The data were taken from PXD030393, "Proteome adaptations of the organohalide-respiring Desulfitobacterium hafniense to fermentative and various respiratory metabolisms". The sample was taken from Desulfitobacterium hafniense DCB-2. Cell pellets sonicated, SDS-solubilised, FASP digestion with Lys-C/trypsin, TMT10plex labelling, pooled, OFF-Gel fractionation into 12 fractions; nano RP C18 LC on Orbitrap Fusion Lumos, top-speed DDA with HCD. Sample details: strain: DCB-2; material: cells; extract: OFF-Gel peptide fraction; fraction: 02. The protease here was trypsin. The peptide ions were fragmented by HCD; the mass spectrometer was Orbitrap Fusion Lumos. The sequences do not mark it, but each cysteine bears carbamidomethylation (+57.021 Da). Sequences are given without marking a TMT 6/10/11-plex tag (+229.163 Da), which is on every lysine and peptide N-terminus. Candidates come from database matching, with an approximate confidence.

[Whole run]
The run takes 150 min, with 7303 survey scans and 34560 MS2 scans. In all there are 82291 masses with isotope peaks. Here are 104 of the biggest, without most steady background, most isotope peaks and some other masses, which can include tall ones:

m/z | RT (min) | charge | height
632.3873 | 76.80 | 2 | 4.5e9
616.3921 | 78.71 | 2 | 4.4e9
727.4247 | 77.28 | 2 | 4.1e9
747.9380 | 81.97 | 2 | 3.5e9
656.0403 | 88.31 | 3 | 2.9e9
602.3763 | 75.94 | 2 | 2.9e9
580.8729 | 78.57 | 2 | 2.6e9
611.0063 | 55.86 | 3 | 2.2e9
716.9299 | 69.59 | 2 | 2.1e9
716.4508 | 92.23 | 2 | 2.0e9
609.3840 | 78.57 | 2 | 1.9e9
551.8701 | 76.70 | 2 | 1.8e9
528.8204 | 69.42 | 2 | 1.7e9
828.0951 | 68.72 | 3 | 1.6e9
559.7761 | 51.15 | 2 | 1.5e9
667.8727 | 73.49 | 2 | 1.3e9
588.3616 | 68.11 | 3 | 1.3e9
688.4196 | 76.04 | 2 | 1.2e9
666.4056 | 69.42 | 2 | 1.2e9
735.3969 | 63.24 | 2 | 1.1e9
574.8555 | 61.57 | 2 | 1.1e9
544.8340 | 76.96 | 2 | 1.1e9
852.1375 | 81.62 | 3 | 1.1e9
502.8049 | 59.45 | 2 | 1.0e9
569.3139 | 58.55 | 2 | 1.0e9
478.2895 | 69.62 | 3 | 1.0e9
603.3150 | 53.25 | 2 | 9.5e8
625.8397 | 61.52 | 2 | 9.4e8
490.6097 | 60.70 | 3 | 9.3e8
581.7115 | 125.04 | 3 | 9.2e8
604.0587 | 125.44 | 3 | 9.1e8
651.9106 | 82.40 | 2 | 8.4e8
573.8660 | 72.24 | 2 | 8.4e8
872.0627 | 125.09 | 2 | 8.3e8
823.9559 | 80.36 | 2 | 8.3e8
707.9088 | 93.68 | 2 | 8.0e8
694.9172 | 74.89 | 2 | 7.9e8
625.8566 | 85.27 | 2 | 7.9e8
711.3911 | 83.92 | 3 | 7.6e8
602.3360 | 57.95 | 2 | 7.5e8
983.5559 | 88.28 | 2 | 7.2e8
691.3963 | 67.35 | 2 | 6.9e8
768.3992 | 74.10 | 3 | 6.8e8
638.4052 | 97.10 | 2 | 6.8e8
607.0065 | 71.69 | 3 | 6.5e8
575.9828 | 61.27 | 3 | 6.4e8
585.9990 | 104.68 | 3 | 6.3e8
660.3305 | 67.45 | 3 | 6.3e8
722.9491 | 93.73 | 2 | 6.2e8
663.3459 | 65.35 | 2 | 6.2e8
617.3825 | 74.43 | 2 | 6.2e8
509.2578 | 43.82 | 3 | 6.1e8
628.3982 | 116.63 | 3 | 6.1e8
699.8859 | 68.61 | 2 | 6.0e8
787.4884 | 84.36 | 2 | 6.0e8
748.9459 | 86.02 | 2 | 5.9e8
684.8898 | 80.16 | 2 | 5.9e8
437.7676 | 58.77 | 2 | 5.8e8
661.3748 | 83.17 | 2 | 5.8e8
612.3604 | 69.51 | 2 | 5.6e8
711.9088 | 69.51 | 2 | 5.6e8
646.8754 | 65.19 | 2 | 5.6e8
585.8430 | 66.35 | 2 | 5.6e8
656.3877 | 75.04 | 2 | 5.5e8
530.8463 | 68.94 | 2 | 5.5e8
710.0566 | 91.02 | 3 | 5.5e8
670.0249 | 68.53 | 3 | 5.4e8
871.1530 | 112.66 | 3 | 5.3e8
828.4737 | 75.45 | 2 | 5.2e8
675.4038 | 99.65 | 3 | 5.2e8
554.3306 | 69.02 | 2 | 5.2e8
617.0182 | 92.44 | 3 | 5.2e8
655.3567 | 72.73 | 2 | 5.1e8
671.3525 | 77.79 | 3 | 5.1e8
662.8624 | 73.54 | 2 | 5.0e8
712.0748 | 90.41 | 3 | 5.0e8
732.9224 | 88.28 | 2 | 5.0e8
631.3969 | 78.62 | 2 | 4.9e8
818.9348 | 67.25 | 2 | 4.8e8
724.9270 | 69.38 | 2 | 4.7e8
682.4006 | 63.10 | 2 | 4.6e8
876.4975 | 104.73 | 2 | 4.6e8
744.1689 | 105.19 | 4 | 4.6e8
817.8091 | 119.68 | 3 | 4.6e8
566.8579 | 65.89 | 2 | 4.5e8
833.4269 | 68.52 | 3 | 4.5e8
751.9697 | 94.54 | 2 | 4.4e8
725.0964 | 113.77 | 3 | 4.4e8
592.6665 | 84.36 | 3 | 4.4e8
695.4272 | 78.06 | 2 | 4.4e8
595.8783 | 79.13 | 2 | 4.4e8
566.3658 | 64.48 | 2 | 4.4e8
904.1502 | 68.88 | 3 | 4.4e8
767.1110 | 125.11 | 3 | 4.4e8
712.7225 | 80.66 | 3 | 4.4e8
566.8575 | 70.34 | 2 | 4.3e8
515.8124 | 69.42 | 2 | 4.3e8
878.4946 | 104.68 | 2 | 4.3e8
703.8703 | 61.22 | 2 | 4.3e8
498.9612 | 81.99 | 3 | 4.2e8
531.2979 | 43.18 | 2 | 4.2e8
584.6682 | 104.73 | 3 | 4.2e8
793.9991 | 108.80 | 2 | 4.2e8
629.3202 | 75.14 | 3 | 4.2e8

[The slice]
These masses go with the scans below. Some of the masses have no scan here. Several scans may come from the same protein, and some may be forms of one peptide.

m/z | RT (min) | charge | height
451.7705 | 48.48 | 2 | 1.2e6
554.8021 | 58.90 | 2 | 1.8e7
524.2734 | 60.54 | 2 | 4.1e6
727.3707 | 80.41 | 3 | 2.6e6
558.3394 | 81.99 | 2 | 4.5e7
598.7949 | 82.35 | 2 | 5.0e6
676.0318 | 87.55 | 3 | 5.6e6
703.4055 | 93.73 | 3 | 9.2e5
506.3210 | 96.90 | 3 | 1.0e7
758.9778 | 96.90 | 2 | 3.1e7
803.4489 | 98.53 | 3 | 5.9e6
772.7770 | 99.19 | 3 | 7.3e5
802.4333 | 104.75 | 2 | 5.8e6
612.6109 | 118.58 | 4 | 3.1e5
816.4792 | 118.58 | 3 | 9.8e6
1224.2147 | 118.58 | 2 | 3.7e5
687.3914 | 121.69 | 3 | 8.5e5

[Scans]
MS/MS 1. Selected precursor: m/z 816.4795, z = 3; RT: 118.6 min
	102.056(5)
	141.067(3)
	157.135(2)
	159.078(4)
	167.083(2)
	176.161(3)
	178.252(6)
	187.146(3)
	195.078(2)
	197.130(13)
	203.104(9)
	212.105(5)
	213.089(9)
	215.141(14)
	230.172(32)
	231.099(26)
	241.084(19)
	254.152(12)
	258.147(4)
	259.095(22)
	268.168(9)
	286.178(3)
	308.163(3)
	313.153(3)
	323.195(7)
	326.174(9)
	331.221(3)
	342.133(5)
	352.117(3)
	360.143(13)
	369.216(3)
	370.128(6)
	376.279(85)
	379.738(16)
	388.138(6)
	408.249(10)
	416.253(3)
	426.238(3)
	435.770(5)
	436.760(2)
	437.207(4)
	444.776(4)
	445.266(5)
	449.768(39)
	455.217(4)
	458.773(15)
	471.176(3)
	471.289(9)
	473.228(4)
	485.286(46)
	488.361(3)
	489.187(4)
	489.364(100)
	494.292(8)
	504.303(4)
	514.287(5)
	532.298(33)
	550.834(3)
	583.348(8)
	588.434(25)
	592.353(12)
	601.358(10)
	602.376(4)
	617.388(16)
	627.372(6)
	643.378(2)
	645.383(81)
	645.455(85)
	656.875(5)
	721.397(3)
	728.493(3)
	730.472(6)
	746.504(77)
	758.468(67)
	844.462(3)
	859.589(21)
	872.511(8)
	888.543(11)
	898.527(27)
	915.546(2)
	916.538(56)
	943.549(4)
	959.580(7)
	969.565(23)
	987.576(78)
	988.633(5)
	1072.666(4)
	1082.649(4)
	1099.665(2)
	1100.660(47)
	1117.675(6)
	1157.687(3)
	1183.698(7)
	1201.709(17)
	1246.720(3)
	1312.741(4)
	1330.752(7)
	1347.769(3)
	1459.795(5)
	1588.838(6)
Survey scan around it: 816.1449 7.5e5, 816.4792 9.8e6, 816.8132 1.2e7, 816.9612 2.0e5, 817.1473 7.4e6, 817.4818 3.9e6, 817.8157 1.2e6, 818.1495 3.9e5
Putative peptide: TNSLLGTALTEEEITGVLK, probability 99%
Explained peaks: 376.279 = y(1); 489.364 = y(2); 588.434 = y(3); 645.455 = y(4); 746.504 = y(5); 859.589 = y(6); 988.633 = y(7); 1117.675 = y(8); 1246.720 = y(9); 1347.769 = y(10); 331.221 = b(1); 445.266 = b(2); 532.298 = b(3); 645.383 = b(4); 758.468 = b(5); 916.538 = b(7); 987.576 = b(8); 1100.660 = b(9); 1201.709 = b(10); 1330.752 = b(11); 1459.795 = b(12); 1588.838 = b(13); 728.493 = y(5)-H2O; 1099.665 = y(8)-H2O; 550.834 = y(8)-NH3++; 514.287 = b(3)-H2O; 627.372 = b(4)-H2O; 898.527 = b(7)-H2O; 969.565 = b(8)-H2O; 1082.649 = b(9)-H2O; 1183.698 = b(10)-H2O; 1312.741 = b(11)-H2O; 504.303 = a(3); 617.388 = a(4); 730.472 = a(5); 888.543 = a(7); 959.580 = a(8); 1072.666 = a(9); 141.067 = GT-H2O internal; 159.078 = GT internal; 187.146 = LT-CO internal; 197.130 = LT-H2O internal; 203.104 = TE-CO internal; 213.089 = TE-H2O internal; 215.141 = LT internal; 231.099 = TE internal; 241.084 = EE-H2O internal; 258.147 = TGV internal; 259.095 = EE internal; 268.168 = TAL-H2O internal; 286.178 = TAL internal; 342.133 = TEE-H2O internal; 360.143 = TEE internal; 370.128 = EEE-H2O internal; 388.138 = EEE internal; 473.228 = LTEE internal; 489.187 = TEEE internal; 102.056 = immonium E; 230.172 = intact tag

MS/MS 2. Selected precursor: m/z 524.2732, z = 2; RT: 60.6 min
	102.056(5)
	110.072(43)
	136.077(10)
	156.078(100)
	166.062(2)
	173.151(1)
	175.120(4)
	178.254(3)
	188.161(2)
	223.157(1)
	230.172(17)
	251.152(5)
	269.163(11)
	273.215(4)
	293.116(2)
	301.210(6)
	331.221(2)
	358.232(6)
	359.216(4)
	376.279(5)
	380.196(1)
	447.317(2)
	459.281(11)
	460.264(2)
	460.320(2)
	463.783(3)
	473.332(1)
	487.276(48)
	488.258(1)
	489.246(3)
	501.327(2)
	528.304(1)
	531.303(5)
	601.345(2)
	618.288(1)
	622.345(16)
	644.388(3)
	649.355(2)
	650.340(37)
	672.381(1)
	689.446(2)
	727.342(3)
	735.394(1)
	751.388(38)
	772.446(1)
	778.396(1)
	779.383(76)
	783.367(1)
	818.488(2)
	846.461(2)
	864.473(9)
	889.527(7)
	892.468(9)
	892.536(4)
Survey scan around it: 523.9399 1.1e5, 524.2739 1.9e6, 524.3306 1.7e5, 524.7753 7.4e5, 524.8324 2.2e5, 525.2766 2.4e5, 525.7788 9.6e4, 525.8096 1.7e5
Putative peptide: AGEYELH, probability 98%
Explained peaks: 156.078 = y(1); 269.163 = y(2); 301.210 = b(1); 358.232 = b(2); 487.276 = b(3); 650.340 = b(4); 779.383 = b(5); 892.468 = b(6); 251.152 = y(2)-H2O; 380.196 = y(3)-H2O; 273.215 = a(1); 459.281 = a(3); 622.345 = a(4); 751.388 = a(5); 864.473 = a(6); 293.116 = EY internal; 102.056 = immonium E; 110.072 = immonium H; 136.077 = immonium Y; 230.172 = intact tag

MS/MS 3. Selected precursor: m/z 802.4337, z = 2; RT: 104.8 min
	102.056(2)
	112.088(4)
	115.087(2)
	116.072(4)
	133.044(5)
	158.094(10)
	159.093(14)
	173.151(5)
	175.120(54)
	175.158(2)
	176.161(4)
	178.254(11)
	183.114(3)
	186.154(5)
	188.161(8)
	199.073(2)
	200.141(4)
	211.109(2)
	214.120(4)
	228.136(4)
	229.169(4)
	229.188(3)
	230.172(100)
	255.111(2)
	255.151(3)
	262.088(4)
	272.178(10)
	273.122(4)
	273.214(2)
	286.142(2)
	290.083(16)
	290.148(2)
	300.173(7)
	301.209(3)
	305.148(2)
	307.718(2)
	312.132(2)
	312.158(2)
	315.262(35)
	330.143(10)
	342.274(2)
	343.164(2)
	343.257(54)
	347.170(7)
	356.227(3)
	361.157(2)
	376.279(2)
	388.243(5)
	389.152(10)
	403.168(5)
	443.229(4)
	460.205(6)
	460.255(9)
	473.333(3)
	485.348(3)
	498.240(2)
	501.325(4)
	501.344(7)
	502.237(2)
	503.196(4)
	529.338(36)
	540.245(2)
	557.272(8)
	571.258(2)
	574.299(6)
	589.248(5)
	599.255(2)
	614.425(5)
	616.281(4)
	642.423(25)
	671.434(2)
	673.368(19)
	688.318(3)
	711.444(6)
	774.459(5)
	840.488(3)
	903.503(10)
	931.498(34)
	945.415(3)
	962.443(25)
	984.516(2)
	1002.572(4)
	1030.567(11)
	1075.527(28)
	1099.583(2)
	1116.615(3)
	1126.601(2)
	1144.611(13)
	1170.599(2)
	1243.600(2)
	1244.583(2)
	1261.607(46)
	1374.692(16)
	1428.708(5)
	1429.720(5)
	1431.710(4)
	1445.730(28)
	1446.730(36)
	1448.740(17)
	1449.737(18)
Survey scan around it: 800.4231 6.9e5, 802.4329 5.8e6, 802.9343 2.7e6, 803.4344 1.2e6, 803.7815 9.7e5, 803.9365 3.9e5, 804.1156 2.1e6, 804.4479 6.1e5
Putative peptide: LWICEVNLGDR, probability 99%
Explained peaks: 175.120 = y(1); 290.148 = y(2); 347.170 = y(3); 460.255 = y(4); 574.299 = y(5); 673.368 = y(6); 962.443 = y(8); 1075.527 = y(9); 1261.607 = y(10); 343.257 = b(1); 529.338 = b(2); 642.423 = b(3); 931.498 = b(5); 1030.567 = b(6); 1144.611 = b(7); 158.094 = y(1)-NH3; 273.122 = y(2)-NH3; 330.143 = y(3)-NH3; 443.229 = y(4)-NH3; 557.272 = y(5)-NH3; 945.415 = y(8)-NH3; 1243.600 = y(10)-H2O; 1244.583 = y(10)-NH3; 1126.601 = b(7)-H2O; 315.262 = a(1); 501.344 = a(2); 614.425 = a(3); 903.503 = a(5); 1002.572 = a(6); 1116.615 = a(7); 200.141 = NL-CO internal; 214.120 = VN internal; 228.136 = NL internal; 262.088 = CE-CO internal; 272.178 = WI-CO internal; 286.142 = LGD internal; 290.083 = CE internal; 300.173 = WI internal; 343.164 = EVN internal; 389.152 = CEV internal; 403.168 = ICE internal; 460.205 = WIC internal; 502.237 = ICEV internal; 503.196 = CEVN internal; 589.248 = WICE internal; 102.056 = immonium E; 112.088 = immonium R-NH3; 133.044 = immonium C(cam); 159.093 = immonium W; 230.172 = intact tag

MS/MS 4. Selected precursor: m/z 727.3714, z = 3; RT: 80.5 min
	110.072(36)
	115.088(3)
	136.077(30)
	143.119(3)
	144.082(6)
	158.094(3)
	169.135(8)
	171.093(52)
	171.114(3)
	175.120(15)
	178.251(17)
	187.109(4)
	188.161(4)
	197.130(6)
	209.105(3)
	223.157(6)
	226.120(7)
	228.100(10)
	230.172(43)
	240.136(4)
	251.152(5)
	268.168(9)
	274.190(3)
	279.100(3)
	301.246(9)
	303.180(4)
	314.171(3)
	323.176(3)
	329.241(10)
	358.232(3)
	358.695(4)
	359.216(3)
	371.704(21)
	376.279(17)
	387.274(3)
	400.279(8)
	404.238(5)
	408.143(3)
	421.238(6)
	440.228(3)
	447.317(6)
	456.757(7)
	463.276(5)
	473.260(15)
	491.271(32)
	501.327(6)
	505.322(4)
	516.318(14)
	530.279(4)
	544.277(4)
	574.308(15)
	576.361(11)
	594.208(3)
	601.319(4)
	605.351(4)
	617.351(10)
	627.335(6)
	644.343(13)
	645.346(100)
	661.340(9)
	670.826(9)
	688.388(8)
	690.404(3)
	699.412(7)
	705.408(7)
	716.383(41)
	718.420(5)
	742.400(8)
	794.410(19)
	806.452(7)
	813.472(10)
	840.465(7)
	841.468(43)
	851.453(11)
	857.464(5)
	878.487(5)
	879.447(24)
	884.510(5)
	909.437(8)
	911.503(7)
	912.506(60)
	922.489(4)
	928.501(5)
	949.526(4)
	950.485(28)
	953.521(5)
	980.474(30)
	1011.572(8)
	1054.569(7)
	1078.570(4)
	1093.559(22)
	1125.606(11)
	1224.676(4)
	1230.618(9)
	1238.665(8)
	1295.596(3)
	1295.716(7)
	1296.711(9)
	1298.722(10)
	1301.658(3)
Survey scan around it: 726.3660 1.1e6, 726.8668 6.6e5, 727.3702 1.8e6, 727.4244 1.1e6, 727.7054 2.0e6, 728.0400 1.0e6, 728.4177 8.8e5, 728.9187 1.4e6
Putative peptide: SSSPQYAHLADYDEIVR, probability 99%
Explained peaks: 175.120 = y(1); 274.190 = y(2); 387.274 = y(3); 516.318 = y(4); 794.410 = y(6); 909.437 = y(7); 980.474 = y(8); 1093.559 = y(9); 1230.618 = y(10); 1301.658 = y(11); 404.238 = b(2); 491.271 = b(3); 716.383 = b(5); 879.447 = b(6); 950.485 = b(7); 544.277 = b(8)++; 158.094 = y(1)-NH3; 473.260 = b(3)-H2O; 627.335 = b(10)-H2O++; 463.276 = a(3); 688.388 = a(5); 851.453 = a(6); 922.489 = a(7); 408.143 = YDE internal; 110.072 = immonium H; 136.077 = immonium Y; 230.172 = intact tag

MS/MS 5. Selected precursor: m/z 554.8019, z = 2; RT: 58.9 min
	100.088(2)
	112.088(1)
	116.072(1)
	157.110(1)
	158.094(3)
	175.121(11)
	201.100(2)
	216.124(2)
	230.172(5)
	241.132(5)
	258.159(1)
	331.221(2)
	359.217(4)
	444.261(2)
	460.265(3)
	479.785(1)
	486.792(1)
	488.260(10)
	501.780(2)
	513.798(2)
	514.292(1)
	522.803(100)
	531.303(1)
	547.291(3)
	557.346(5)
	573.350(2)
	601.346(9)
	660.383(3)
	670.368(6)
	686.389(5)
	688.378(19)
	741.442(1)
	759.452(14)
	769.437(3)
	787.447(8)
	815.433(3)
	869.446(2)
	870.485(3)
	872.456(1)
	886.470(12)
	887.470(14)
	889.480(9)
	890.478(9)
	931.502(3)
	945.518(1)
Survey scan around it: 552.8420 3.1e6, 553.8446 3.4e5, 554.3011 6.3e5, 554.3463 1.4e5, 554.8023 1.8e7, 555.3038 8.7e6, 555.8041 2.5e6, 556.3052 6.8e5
Putative peptide: EELSVM[Oxidation]R, probability 99%
Explained peaks: 175.121 = y(1); 359.217 = b(1); 488.260 = b(2); 601.346 = b(3); 688.378 = b(4); 787.447 = b(5); 157.110 = y(1)-H2O; 158.094 = y(1)-NH3; 258.159 = y(2)-CH4SO; 444.261 = y(4)-CH4SO; 557.346 = y(5)-CH4SO; 686.389 = y(6)-CH4SO; 670.368 = b(4)-H2O; 769.437 = b(5)-H2O; 870.485 = b(6)-CH4SO; 331.221 = a(1); 460.265 = a(2); 573.350 = a(3); 660.383 = a(4); 759.452 = a(5); 522.803 = parent-CH4SO++; 112.088 = immonium R-NH3; 230.172 = intact tag

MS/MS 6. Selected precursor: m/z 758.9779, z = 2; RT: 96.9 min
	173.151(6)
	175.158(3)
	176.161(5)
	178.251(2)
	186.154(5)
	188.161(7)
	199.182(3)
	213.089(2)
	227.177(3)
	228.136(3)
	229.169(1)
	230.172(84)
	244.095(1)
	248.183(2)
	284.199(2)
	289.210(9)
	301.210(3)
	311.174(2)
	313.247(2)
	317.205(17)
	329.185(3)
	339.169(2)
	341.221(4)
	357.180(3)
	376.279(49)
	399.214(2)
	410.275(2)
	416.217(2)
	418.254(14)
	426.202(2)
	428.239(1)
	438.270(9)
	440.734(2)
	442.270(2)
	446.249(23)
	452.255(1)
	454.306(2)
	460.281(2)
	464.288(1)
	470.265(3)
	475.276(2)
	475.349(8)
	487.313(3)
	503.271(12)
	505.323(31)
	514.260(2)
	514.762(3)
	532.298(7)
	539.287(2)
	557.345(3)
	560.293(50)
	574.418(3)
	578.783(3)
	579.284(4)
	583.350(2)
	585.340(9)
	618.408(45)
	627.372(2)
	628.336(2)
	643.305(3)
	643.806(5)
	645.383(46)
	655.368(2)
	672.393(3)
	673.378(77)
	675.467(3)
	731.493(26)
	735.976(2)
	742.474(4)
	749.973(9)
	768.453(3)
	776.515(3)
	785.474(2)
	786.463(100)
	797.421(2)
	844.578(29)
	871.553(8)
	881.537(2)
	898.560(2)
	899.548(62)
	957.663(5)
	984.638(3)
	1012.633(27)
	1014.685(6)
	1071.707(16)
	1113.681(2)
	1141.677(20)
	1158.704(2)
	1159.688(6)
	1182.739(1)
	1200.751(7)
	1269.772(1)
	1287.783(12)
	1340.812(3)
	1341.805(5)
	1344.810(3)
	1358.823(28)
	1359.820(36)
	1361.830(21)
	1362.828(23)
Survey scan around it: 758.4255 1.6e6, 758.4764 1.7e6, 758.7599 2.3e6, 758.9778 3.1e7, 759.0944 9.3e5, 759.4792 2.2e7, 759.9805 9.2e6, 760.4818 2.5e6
Putative peptide: SEGGILILEK, probability 99%
Explained peaks: 376.279 = y(1); 505.323 = y(2); 618.408 = y(3); 731.493 = y(4); 844.578 = y(5); 957.663 = y(6); 1014.685 = y(7); 1071.707 = y(8); 1200.751 = y(9); 317.205 = b(1); 446.249 = b(2); 503.271 = b(3); 560.293 = b(4); 673.378 = b(5); 786.463 = b(6); 899.548 = b(7); 1012.633 = b(8); 1141.677 = b(9); 487.313 = y(2)-H2O; 1182.739 = y(9)-H2O; 428.239 = b(2)-H2O; 655.368 = b(5)-H2O; 768.453 = b(6)-H2O; 881.537 = b(7)-H2O; 289.210 = a(1); 418.254 = a(2); 475.276 = a(3); 532.298 = a(4); 645.383 = a(5); 871.553 = a(7); 984.638 = a(8); 1113.681 = a(9); 749.973 = parent-H2O++; 199.182 = IL-CO internal; 227.177 = IL internal; 228.136 = GGI internal; 244.095 = EGG internal; 284.199 = GIL internal; 341.221 = GGIL internal; 357.180 = EGGI internal; 230.172 = intact tag

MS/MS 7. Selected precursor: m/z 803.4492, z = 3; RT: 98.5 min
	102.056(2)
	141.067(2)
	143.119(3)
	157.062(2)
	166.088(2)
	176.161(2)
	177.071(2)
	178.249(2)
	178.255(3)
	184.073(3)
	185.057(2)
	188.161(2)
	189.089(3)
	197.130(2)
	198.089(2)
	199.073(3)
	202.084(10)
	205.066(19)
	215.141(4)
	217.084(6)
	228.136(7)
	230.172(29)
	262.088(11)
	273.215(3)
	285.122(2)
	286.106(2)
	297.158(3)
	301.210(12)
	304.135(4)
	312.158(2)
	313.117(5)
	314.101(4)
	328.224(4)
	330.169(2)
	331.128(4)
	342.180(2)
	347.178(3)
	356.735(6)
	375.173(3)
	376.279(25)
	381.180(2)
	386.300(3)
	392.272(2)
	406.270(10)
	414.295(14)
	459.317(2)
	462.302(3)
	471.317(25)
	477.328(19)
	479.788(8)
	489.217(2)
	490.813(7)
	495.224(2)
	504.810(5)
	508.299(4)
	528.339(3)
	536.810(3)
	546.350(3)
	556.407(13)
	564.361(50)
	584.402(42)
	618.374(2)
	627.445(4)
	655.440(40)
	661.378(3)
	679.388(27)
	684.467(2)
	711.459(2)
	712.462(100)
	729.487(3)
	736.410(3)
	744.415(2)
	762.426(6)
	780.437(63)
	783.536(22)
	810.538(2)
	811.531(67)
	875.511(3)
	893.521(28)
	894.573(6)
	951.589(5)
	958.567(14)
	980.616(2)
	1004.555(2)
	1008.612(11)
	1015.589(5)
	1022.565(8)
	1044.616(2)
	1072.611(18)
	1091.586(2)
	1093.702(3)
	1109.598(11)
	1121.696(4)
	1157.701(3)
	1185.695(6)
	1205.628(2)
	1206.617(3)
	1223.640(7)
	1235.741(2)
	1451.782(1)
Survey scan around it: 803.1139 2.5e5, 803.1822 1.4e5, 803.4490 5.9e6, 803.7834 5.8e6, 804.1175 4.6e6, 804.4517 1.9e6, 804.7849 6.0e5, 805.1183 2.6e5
Putative peptide: ALGLAGVM[Oxidation]GGLNSEITDSTK, probability 99%
Explained peaks: 376.279 = y(1); 477.328 = y(2); 564.361 = y(3); 679.388 = y(4); 780.437 = y(5); 893.521 = y(6); 1022.565 = y(7); 1109.598 = y(8); 1223.640 = y(9); 301.210 = b(1); 414.295 = b(2); 471.317 = b(3); 584.402 = b(4); 655.440 = b(5); 712.462 = b(6); 811.531 = b(7); 958.567 = b(8); 1015.589 = b(9); 1072.611 = b(10); 1185.695 = b(11); 459.317 = y(2)-H2O; 546.350 = y(3)-H2O; 661.378 = y(4)-H2O; 762.426 = y(5)-H2O; 875.511 = y(6)-H2O; 1004.555 = y(7)-H2O; 1091.586 = y(8)-H2O; 1205.628 = y(9)-H2O; 1206.617 = y(9)-NH3; 894.573 = b(8)-CH4SO; 951.589 = b(9)-CH4SO; 1008.612 = b(10)-CH4SO; 1121.696 = b(11)-CH4SO; 1235.741 = b(12)-CH4SO; 273.215 = a(1); 386.300 = a(2); 556.407 = a(4); 627.445 = a(5); 684.467 = a(6); 783.536 = a(7); 1044.616 = a(10); 1157.701 = a(11); 177.071 = M[Oxidation]G-CO internal; 184.073 = NS-H2O internal; 189.089 = ST internal; 197.130 = IT-H2O internal; 199.073 = SE-H2O internal; 202.084 = NS internal; 205.066 = M[Oxidation]G internal; 215.141 = IT internal; 217.084 = SE internal; 228.136 = LN internal; 262.088 = M[Oxidation]GG internal; 304.135 = GVM[Oxidation] internal; 312.158 = SEI-H2O internal; 313.117 = NSE-H2O internal; 330.169 = SEI internal; 331.128 = NSE internal; 342.180 = GGLN internal; 375.173 = AGVM[Oxidation] internal; 102.056 = immonium E; 230.172 = intact tag

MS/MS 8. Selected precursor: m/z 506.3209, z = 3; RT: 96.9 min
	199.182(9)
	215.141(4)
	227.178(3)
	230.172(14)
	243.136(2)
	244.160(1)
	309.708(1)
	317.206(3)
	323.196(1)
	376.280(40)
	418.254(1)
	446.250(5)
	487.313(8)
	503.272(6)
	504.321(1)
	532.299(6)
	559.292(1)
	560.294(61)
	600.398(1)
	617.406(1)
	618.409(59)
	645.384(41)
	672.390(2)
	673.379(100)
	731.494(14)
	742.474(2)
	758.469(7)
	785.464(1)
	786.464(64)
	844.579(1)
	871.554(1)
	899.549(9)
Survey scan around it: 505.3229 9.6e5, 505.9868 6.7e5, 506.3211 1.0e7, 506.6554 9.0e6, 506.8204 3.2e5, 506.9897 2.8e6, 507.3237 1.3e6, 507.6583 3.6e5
Same neutral mass as scan 6, in a different charge state and at about the same time. The peaks in common include scan 6's b(4), b(5), b(6), b(7), y(1), y(3), y(4) and y(5).
Putative peptide: SEGGILILEK, probability 99%
Explained peaks: 376.280 = y(1); 618.409 = y(3); 309.708 = y(3)++; 731.494 = y(4); 844.579 = y(5); 317.206 = b(1); 446.250 = b(2); 503.272 = b(3); 560.294 = b(4); 673.379 = b(5); 786.464 = b(6); 899.549 = b(7); 487.313 = y(2)-H2O; 244.160 = y(2)-H2O++; 600.398 = y(3)-H2O; 418.254 = a(2); 532.299 = a(4); 645.384 = a(5); 758.469 = a(6); 871.554 = a(7); 199.182 = IL-CO internal; 215.141 = LE-CO internal; 227.178 = IL internal; 243.136 = LE internal; 230.172 = intact tag

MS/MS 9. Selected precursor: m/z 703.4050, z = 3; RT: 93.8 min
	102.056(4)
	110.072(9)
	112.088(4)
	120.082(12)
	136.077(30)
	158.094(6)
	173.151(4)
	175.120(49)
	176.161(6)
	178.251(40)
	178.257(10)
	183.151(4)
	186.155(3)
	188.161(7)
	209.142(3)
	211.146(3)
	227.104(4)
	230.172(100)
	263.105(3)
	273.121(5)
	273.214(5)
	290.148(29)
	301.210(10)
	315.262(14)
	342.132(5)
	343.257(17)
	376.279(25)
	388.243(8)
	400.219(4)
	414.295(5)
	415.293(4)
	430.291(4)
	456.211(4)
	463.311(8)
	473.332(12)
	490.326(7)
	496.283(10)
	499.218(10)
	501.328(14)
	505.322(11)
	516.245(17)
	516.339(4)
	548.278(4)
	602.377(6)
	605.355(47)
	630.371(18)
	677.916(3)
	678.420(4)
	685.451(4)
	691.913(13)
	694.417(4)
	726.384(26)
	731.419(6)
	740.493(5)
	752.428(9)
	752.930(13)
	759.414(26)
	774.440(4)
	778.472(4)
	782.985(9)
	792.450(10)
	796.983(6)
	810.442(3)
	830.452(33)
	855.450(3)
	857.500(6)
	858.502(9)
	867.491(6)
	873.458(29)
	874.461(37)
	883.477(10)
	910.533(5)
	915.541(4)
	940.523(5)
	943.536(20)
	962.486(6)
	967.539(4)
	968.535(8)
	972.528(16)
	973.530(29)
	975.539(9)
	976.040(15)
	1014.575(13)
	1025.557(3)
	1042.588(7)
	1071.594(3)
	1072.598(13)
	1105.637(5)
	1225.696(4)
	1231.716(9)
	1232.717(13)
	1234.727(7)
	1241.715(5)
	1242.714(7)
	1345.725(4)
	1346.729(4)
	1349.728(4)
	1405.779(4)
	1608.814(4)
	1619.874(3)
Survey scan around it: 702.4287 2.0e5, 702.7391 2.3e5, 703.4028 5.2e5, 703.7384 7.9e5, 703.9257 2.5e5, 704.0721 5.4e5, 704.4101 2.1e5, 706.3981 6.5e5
Putative peptide: IFDVYTGKPIPEDR, probability 99%
Explained peaks: 175.120 = y(1); 290.148 = y(2); 516.245 = y(4); 726.384 = y(6); 1241.715 = y(9); 752.428 = y(11)++; 883.477 = y(13)++; 343.257 = b(1); 490.326 = b(2); 605.355 = b(3); 867.491 = b(5); 968.535 = b(6); 1025.557 = b(7); 691.913 = b(8)++; 796.983 = b(10)++; 967.539 = b(13)++; 158.094 = y(1)-NH3; 273.121 = y(2)-NH3; 499.218 = y(4)-NH3; 315.262 = a(1); 342.132 = PED internal; 516.339 = TGK internal; 102.056 = immonium E; 112.088 = immonium R-NH3; 120.082 = immonium F; 136.077 = immonium Y; 230.172 = intact tag; 752.930 = y(11)++ M+1; 1242.714 = y(9) M+1

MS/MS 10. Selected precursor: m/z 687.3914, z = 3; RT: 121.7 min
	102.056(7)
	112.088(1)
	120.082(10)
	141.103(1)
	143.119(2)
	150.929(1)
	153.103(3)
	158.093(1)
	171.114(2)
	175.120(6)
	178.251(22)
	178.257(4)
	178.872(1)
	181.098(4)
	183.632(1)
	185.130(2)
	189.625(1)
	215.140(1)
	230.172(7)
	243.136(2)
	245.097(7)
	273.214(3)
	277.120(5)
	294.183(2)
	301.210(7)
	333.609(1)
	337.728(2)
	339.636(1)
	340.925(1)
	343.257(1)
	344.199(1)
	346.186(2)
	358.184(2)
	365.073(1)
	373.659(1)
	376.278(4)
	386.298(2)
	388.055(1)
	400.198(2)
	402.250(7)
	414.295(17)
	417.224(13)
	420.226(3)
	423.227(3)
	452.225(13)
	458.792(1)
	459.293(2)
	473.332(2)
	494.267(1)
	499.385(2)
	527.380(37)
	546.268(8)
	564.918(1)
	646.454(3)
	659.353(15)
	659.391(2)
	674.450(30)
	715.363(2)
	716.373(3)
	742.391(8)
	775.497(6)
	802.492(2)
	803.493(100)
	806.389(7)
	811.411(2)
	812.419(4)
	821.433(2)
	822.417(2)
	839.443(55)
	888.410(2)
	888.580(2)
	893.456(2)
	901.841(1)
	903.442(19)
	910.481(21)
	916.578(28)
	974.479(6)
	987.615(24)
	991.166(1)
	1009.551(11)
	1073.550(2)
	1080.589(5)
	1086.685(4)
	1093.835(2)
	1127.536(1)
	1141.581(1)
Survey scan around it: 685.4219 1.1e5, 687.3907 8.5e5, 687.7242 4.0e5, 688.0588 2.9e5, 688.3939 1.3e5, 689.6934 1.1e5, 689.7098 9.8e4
Putative peptide: ALIFELAVAPM[Oxidation]LEAGNR, probability 99%
Explained peaks: 175.120 = y(1); 346.186 = y(3); 417.224 = y(4); 546.268 = y(5); 659.353 = y(6); 806.389 = y(7); 903.442 = y(8); 452.225 = y(8)++; 974.479 = y(9); 1073.550 = y(10); 301.210 = b(1); 414.295 = b(2); 527.380 = b(3); 674.450 = b(4); 803.493 = b(5); 916.578 = b(6); 987.615 = b(7); 1086.685 = b(8); 158.093 = y(1)-NH3; 400.198 = y(4)-NH3; 742.391 = y(7)-CH4SO; 839.443 = y(8)-CH4SO; 420.226 = y(8)-CH4SO++; 910.481 = y(9)-CH4SO; 1009.551 = y(10)-CH4SO; 1080.589 = y(11)-CH4SO; 273.214 = a(1); 386.298 = a(2); 499.385 = a(3); 646.454 = a(4); 775.497 = a(5); 888.580 = a(6); 143.119 = AV-CO internal; 171.114 = AV internal; 185.130 = LA internal; 215.140 = EL-CO internal; 243.136 = EL internal; 245.097 = PM[Oxidation] internal; 277.120 = FE internal; 358.184 = PM[Oxidation]L internal; 102.056 = immonium E; 112.088 = immonium R-NH3; 120.082 = immonium F; 230.172 = intact tag

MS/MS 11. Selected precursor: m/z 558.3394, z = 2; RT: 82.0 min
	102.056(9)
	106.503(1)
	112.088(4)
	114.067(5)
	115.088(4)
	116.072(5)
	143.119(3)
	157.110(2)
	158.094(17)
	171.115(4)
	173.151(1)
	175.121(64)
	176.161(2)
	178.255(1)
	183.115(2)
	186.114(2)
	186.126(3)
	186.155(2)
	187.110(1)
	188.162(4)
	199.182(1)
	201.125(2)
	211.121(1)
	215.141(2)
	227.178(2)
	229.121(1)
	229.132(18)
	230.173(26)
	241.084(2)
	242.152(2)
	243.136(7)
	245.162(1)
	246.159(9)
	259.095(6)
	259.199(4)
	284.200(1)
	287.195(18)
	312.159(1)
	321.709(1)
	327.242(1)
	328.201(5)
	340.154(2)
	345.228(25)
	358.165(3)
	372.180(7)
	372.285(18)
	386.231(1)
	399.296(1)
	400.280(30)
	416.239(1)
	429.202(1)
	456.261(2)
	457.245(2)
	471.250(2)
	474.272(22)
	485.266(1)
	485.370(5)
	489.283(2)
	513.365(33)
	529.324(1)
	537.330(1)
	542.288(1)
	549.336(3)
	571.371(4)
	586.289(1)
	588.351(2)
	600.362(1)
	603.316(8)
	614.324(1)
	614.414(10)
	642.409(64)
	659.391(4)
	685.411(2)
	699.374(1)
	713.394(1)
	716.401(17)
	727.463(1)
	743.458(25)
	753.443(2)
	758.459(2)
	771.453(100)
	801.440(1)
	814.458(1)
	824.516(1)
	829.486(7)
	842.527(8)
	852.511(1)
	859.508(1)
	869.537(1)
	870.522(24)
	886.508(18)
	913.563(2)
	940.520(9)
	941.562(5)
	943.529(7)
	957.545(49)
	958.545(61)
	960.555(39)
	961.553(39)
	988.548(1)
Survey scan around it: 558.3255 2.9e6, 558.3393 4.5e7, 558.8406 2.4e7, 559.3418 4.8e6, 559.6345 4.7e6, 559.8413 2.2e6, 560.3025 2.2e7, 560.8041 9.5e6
Putative peptide: GILEEVAR, probability 99%
Explained peaks: 175.121 = y(1); 246.159 = y(2); 345.228 = y(3); 474.272 = y(4); 603.316 = y(5); 716.401 = y(6); 829.486 = y(7); 287.195 = b(1); 400.280 = b(2); 513.365 = b(3); 642.409 = b(4); 771.453 = b(5); 870.522 = b(6); 941.562 = b(7); 157.110 = y(1)-H2O; 158.094 = y(1)-NH3; 229.132 = y(2)-NH3; 328.201 = y(3)-NH3; 456.261 = y(4)-H2O; 457.245 = y(4)-NH3; 586.289 = y(5)-NH3; 699.374 = y(6)-NH3; 753.443 = b(5)-H2O; 852.511 = b(6)-H2O; 259.199 = a(1); 372.285 = a(2); 485.370 = a(3); 614.414 = a(4); 743.458 = a(5); 842.527 = a(6); 913.563 = a(7); 549.336 = parent-H2O++; 143.119 = VA-CO internal; 171.115 = VA internal; 199.182 = IL-CO internal; 201.125 = EV-CO internal; 215.141 = LE-CO internal; 227.178 = IL internal; 229.121 = EV internal; 241.084 = EE-H2O internal; 243.136 = LE internal; 259.095 = EE internal; 340.154 = EEV-H2O internal; 358.165 = EEV internal; 372.180 = LEE internal; 429.202 = EEVA internal; 471.250 = LEEV internal; 485.266 = ILEE internal; 102.056 = immonium E; 112.088 = immonium R-NH3; 230.173 = intact tag

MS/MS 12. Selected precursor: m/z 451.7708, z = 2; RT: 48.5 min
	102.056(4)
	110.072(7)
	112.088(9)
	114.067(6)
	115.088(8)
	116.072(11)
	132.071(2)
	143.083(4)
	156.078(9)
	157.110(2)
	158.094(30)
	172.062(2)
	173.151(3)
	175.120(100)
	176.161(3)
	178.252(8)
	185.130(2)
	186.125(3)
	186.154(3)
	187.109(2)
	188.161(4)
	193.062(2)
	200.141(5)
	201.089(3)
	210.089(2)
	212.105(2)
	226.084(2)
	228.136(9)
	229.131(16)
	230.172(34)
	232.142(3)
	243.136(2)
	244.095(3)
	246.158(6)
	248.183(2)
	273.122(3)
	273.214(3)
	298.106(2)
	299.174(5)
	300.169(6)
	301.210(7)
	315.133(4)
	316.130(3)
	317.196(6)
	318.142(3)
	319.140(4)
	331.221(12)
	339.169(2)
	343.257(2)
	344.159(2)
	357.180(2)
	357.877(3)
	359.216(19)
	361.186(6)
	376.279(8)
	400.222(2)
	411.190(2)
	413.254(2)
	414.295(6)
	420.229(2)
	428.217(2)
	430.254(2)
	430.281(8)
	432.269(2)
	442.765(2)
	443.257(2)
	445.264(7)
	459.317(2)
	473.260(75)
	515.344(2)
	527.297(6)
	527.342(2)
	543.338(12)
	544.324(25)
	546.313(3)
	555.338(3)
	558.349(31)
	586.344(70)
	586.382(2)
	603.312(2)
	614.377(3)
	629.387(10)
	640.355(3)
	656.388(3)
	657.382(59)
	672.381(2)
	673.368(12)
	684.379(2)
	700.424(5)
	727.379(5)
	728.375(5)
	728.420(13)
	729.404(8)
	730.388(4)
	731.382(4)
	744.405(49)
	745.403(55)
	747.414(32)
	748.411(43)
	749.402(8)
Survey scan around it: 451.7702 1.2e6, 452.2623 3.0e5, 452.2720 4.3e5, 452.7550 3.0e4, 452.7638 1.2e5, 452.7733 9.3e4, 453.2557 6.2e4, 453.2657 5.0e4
Putative peptide: no confident match

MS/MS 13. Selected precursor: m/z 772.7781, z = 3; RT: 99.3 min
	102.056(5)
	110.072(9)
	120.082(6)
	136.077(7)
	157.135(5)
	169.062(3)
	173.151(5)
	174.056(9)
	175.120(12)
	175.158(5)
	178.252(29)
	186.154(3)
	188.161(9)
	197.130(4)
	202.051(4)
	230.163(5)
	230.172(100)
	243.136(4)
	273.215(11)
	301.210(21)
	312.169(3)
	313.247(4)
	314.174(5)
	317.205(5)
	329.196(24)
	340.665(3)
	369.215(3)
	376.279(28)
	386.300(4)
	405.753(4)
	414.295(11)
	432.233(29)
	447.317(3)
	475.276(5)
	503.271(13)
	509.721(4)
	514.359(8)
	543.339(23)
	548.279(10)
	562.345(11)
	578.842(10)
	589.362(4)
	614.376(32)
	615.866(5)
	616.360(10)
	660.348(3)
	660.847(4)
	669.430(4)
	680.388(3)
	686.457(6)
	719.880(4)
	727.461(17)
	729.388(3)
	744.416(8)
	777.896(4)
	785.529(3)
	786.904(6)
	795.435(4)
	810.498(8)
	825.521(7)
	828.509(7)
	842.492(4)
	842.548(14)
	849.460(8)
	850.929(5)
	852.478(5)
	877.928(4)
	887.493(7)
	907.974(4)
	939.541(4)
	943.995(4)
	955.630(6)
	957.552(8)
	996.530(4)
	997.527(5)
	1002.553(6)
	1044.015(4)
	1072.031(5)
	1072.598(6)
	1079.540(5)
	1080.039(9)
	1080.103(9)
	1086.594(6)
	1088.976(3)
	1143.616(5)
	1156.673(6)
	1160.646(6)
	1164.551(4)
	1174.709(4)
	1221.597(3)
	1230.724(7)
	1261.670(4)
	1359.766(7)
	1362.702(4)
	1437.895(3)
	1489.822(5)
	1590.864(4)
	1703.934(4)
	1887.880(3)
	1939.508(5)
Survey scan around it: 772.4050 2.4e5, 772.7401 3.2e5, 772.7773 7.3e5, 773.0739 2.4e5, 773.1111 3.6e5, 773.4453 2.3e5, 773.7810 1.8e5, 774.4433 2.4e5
Putative peptide: AIEALTEEGW[Dioxidation]LGVKPGR, probability 90%
Explained peaks: 175.120 = y(1); 329.196 = y(3); 686.457 = y(4); 785.529 = y(5); 842.548 = y(6); 955.630 = y(7); 1230.724 = y(9); 615.866 = y(9)++; 1359.766 = y(10); 680.388 = y(10)++; 795.435 = y(12)++; 887.493 = y(14)++; 301.210 = b(1); 414.295 = b(2); 543.339 = b(3); 614.376 = b(4); 727.461 = b(5); 828.509 = b(6); 957.552 = b(7); 1086.594 = b(8); 1143.616 = b(9); 312.169 = y(3)-NH3; 669.430 = y(4)-NH3; 825.521 = y(6)-NH3; 1156.673 = y(8)-NH3; 578.842 = y(8)-NH3++; 810.498 = b(6)-H2O; 939.541 = b(7)-H2O; 273.215 = a(1); 386.300 = a(2); 314.174 = IEA internal; 514.359 = GVK internal; 102.056 = immonium E; 230.172 = intact tag

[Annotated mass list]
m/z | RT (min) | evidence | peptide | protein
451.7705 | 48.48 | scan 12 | not assigned | -
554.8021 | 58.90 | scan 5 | EELSVM[Oxidation]R | pheT
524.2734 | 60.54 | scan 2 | AGEYELH | site-specific DNA-methyltransferase (adenine-specific) (B8FSH9)
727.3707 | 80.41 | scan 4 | SSSPQYAHLADYDEIVR | site-specific DNA-methyltransferase (adenine-specific) (B8FSH9)
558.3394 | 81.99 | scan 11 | GILEEVAR | pheT
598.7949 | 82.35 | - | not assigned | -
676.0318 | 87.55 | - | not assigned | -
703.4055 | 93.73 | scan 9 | IFDVYTGKPIPEDR | pheT
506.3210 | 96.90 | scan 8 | SEGGILILEK | pheT
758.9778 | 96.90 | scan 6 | SEGGILILEK | pheT
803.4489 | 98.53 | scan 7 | ALGLAGVM[Oxidation]GGLNSEITDSTK | pheT
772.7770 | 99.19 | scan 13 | AIEALTEEGW[Dioxidation]LGVKPGR | Uncharacterized protein (B8FYU0)
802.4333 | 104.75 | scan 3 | LWICEVNLGDR | pheT
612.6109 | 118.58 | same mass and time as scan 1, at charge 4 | TNSLLGTALTEEEITGVLK | pheT
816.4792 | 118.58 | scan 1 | TNSLLGTALTEEEITGVLK | pheT
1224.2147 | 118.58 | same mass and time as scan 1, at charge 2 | TNSLLGTALTEEEITGVLK | pheT
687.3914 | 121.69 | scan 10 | ALIFELAVAPM[Oxidation]LEAGNR | pheT

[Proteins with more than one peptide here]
- Scans 1, 3, 5, 6, 7, 8, 9, 10 and 11: 8 peptides of Phenylalanine--tRNA ligase beta subunit (pheT, B8G0L9). These scans cover residues 62-72, 135-144, 318-337, 419-437, 545-551, 625-632, 683-699 and 746-759 of its 801 residues.
- Scans 2 and 4: 2 peptides of site-specific DNA-methyltransferase (adenine-specific) (Dhaf_3954, B8FSH9). These scans cover residues 102-108 and 441-457 of its 525 residues.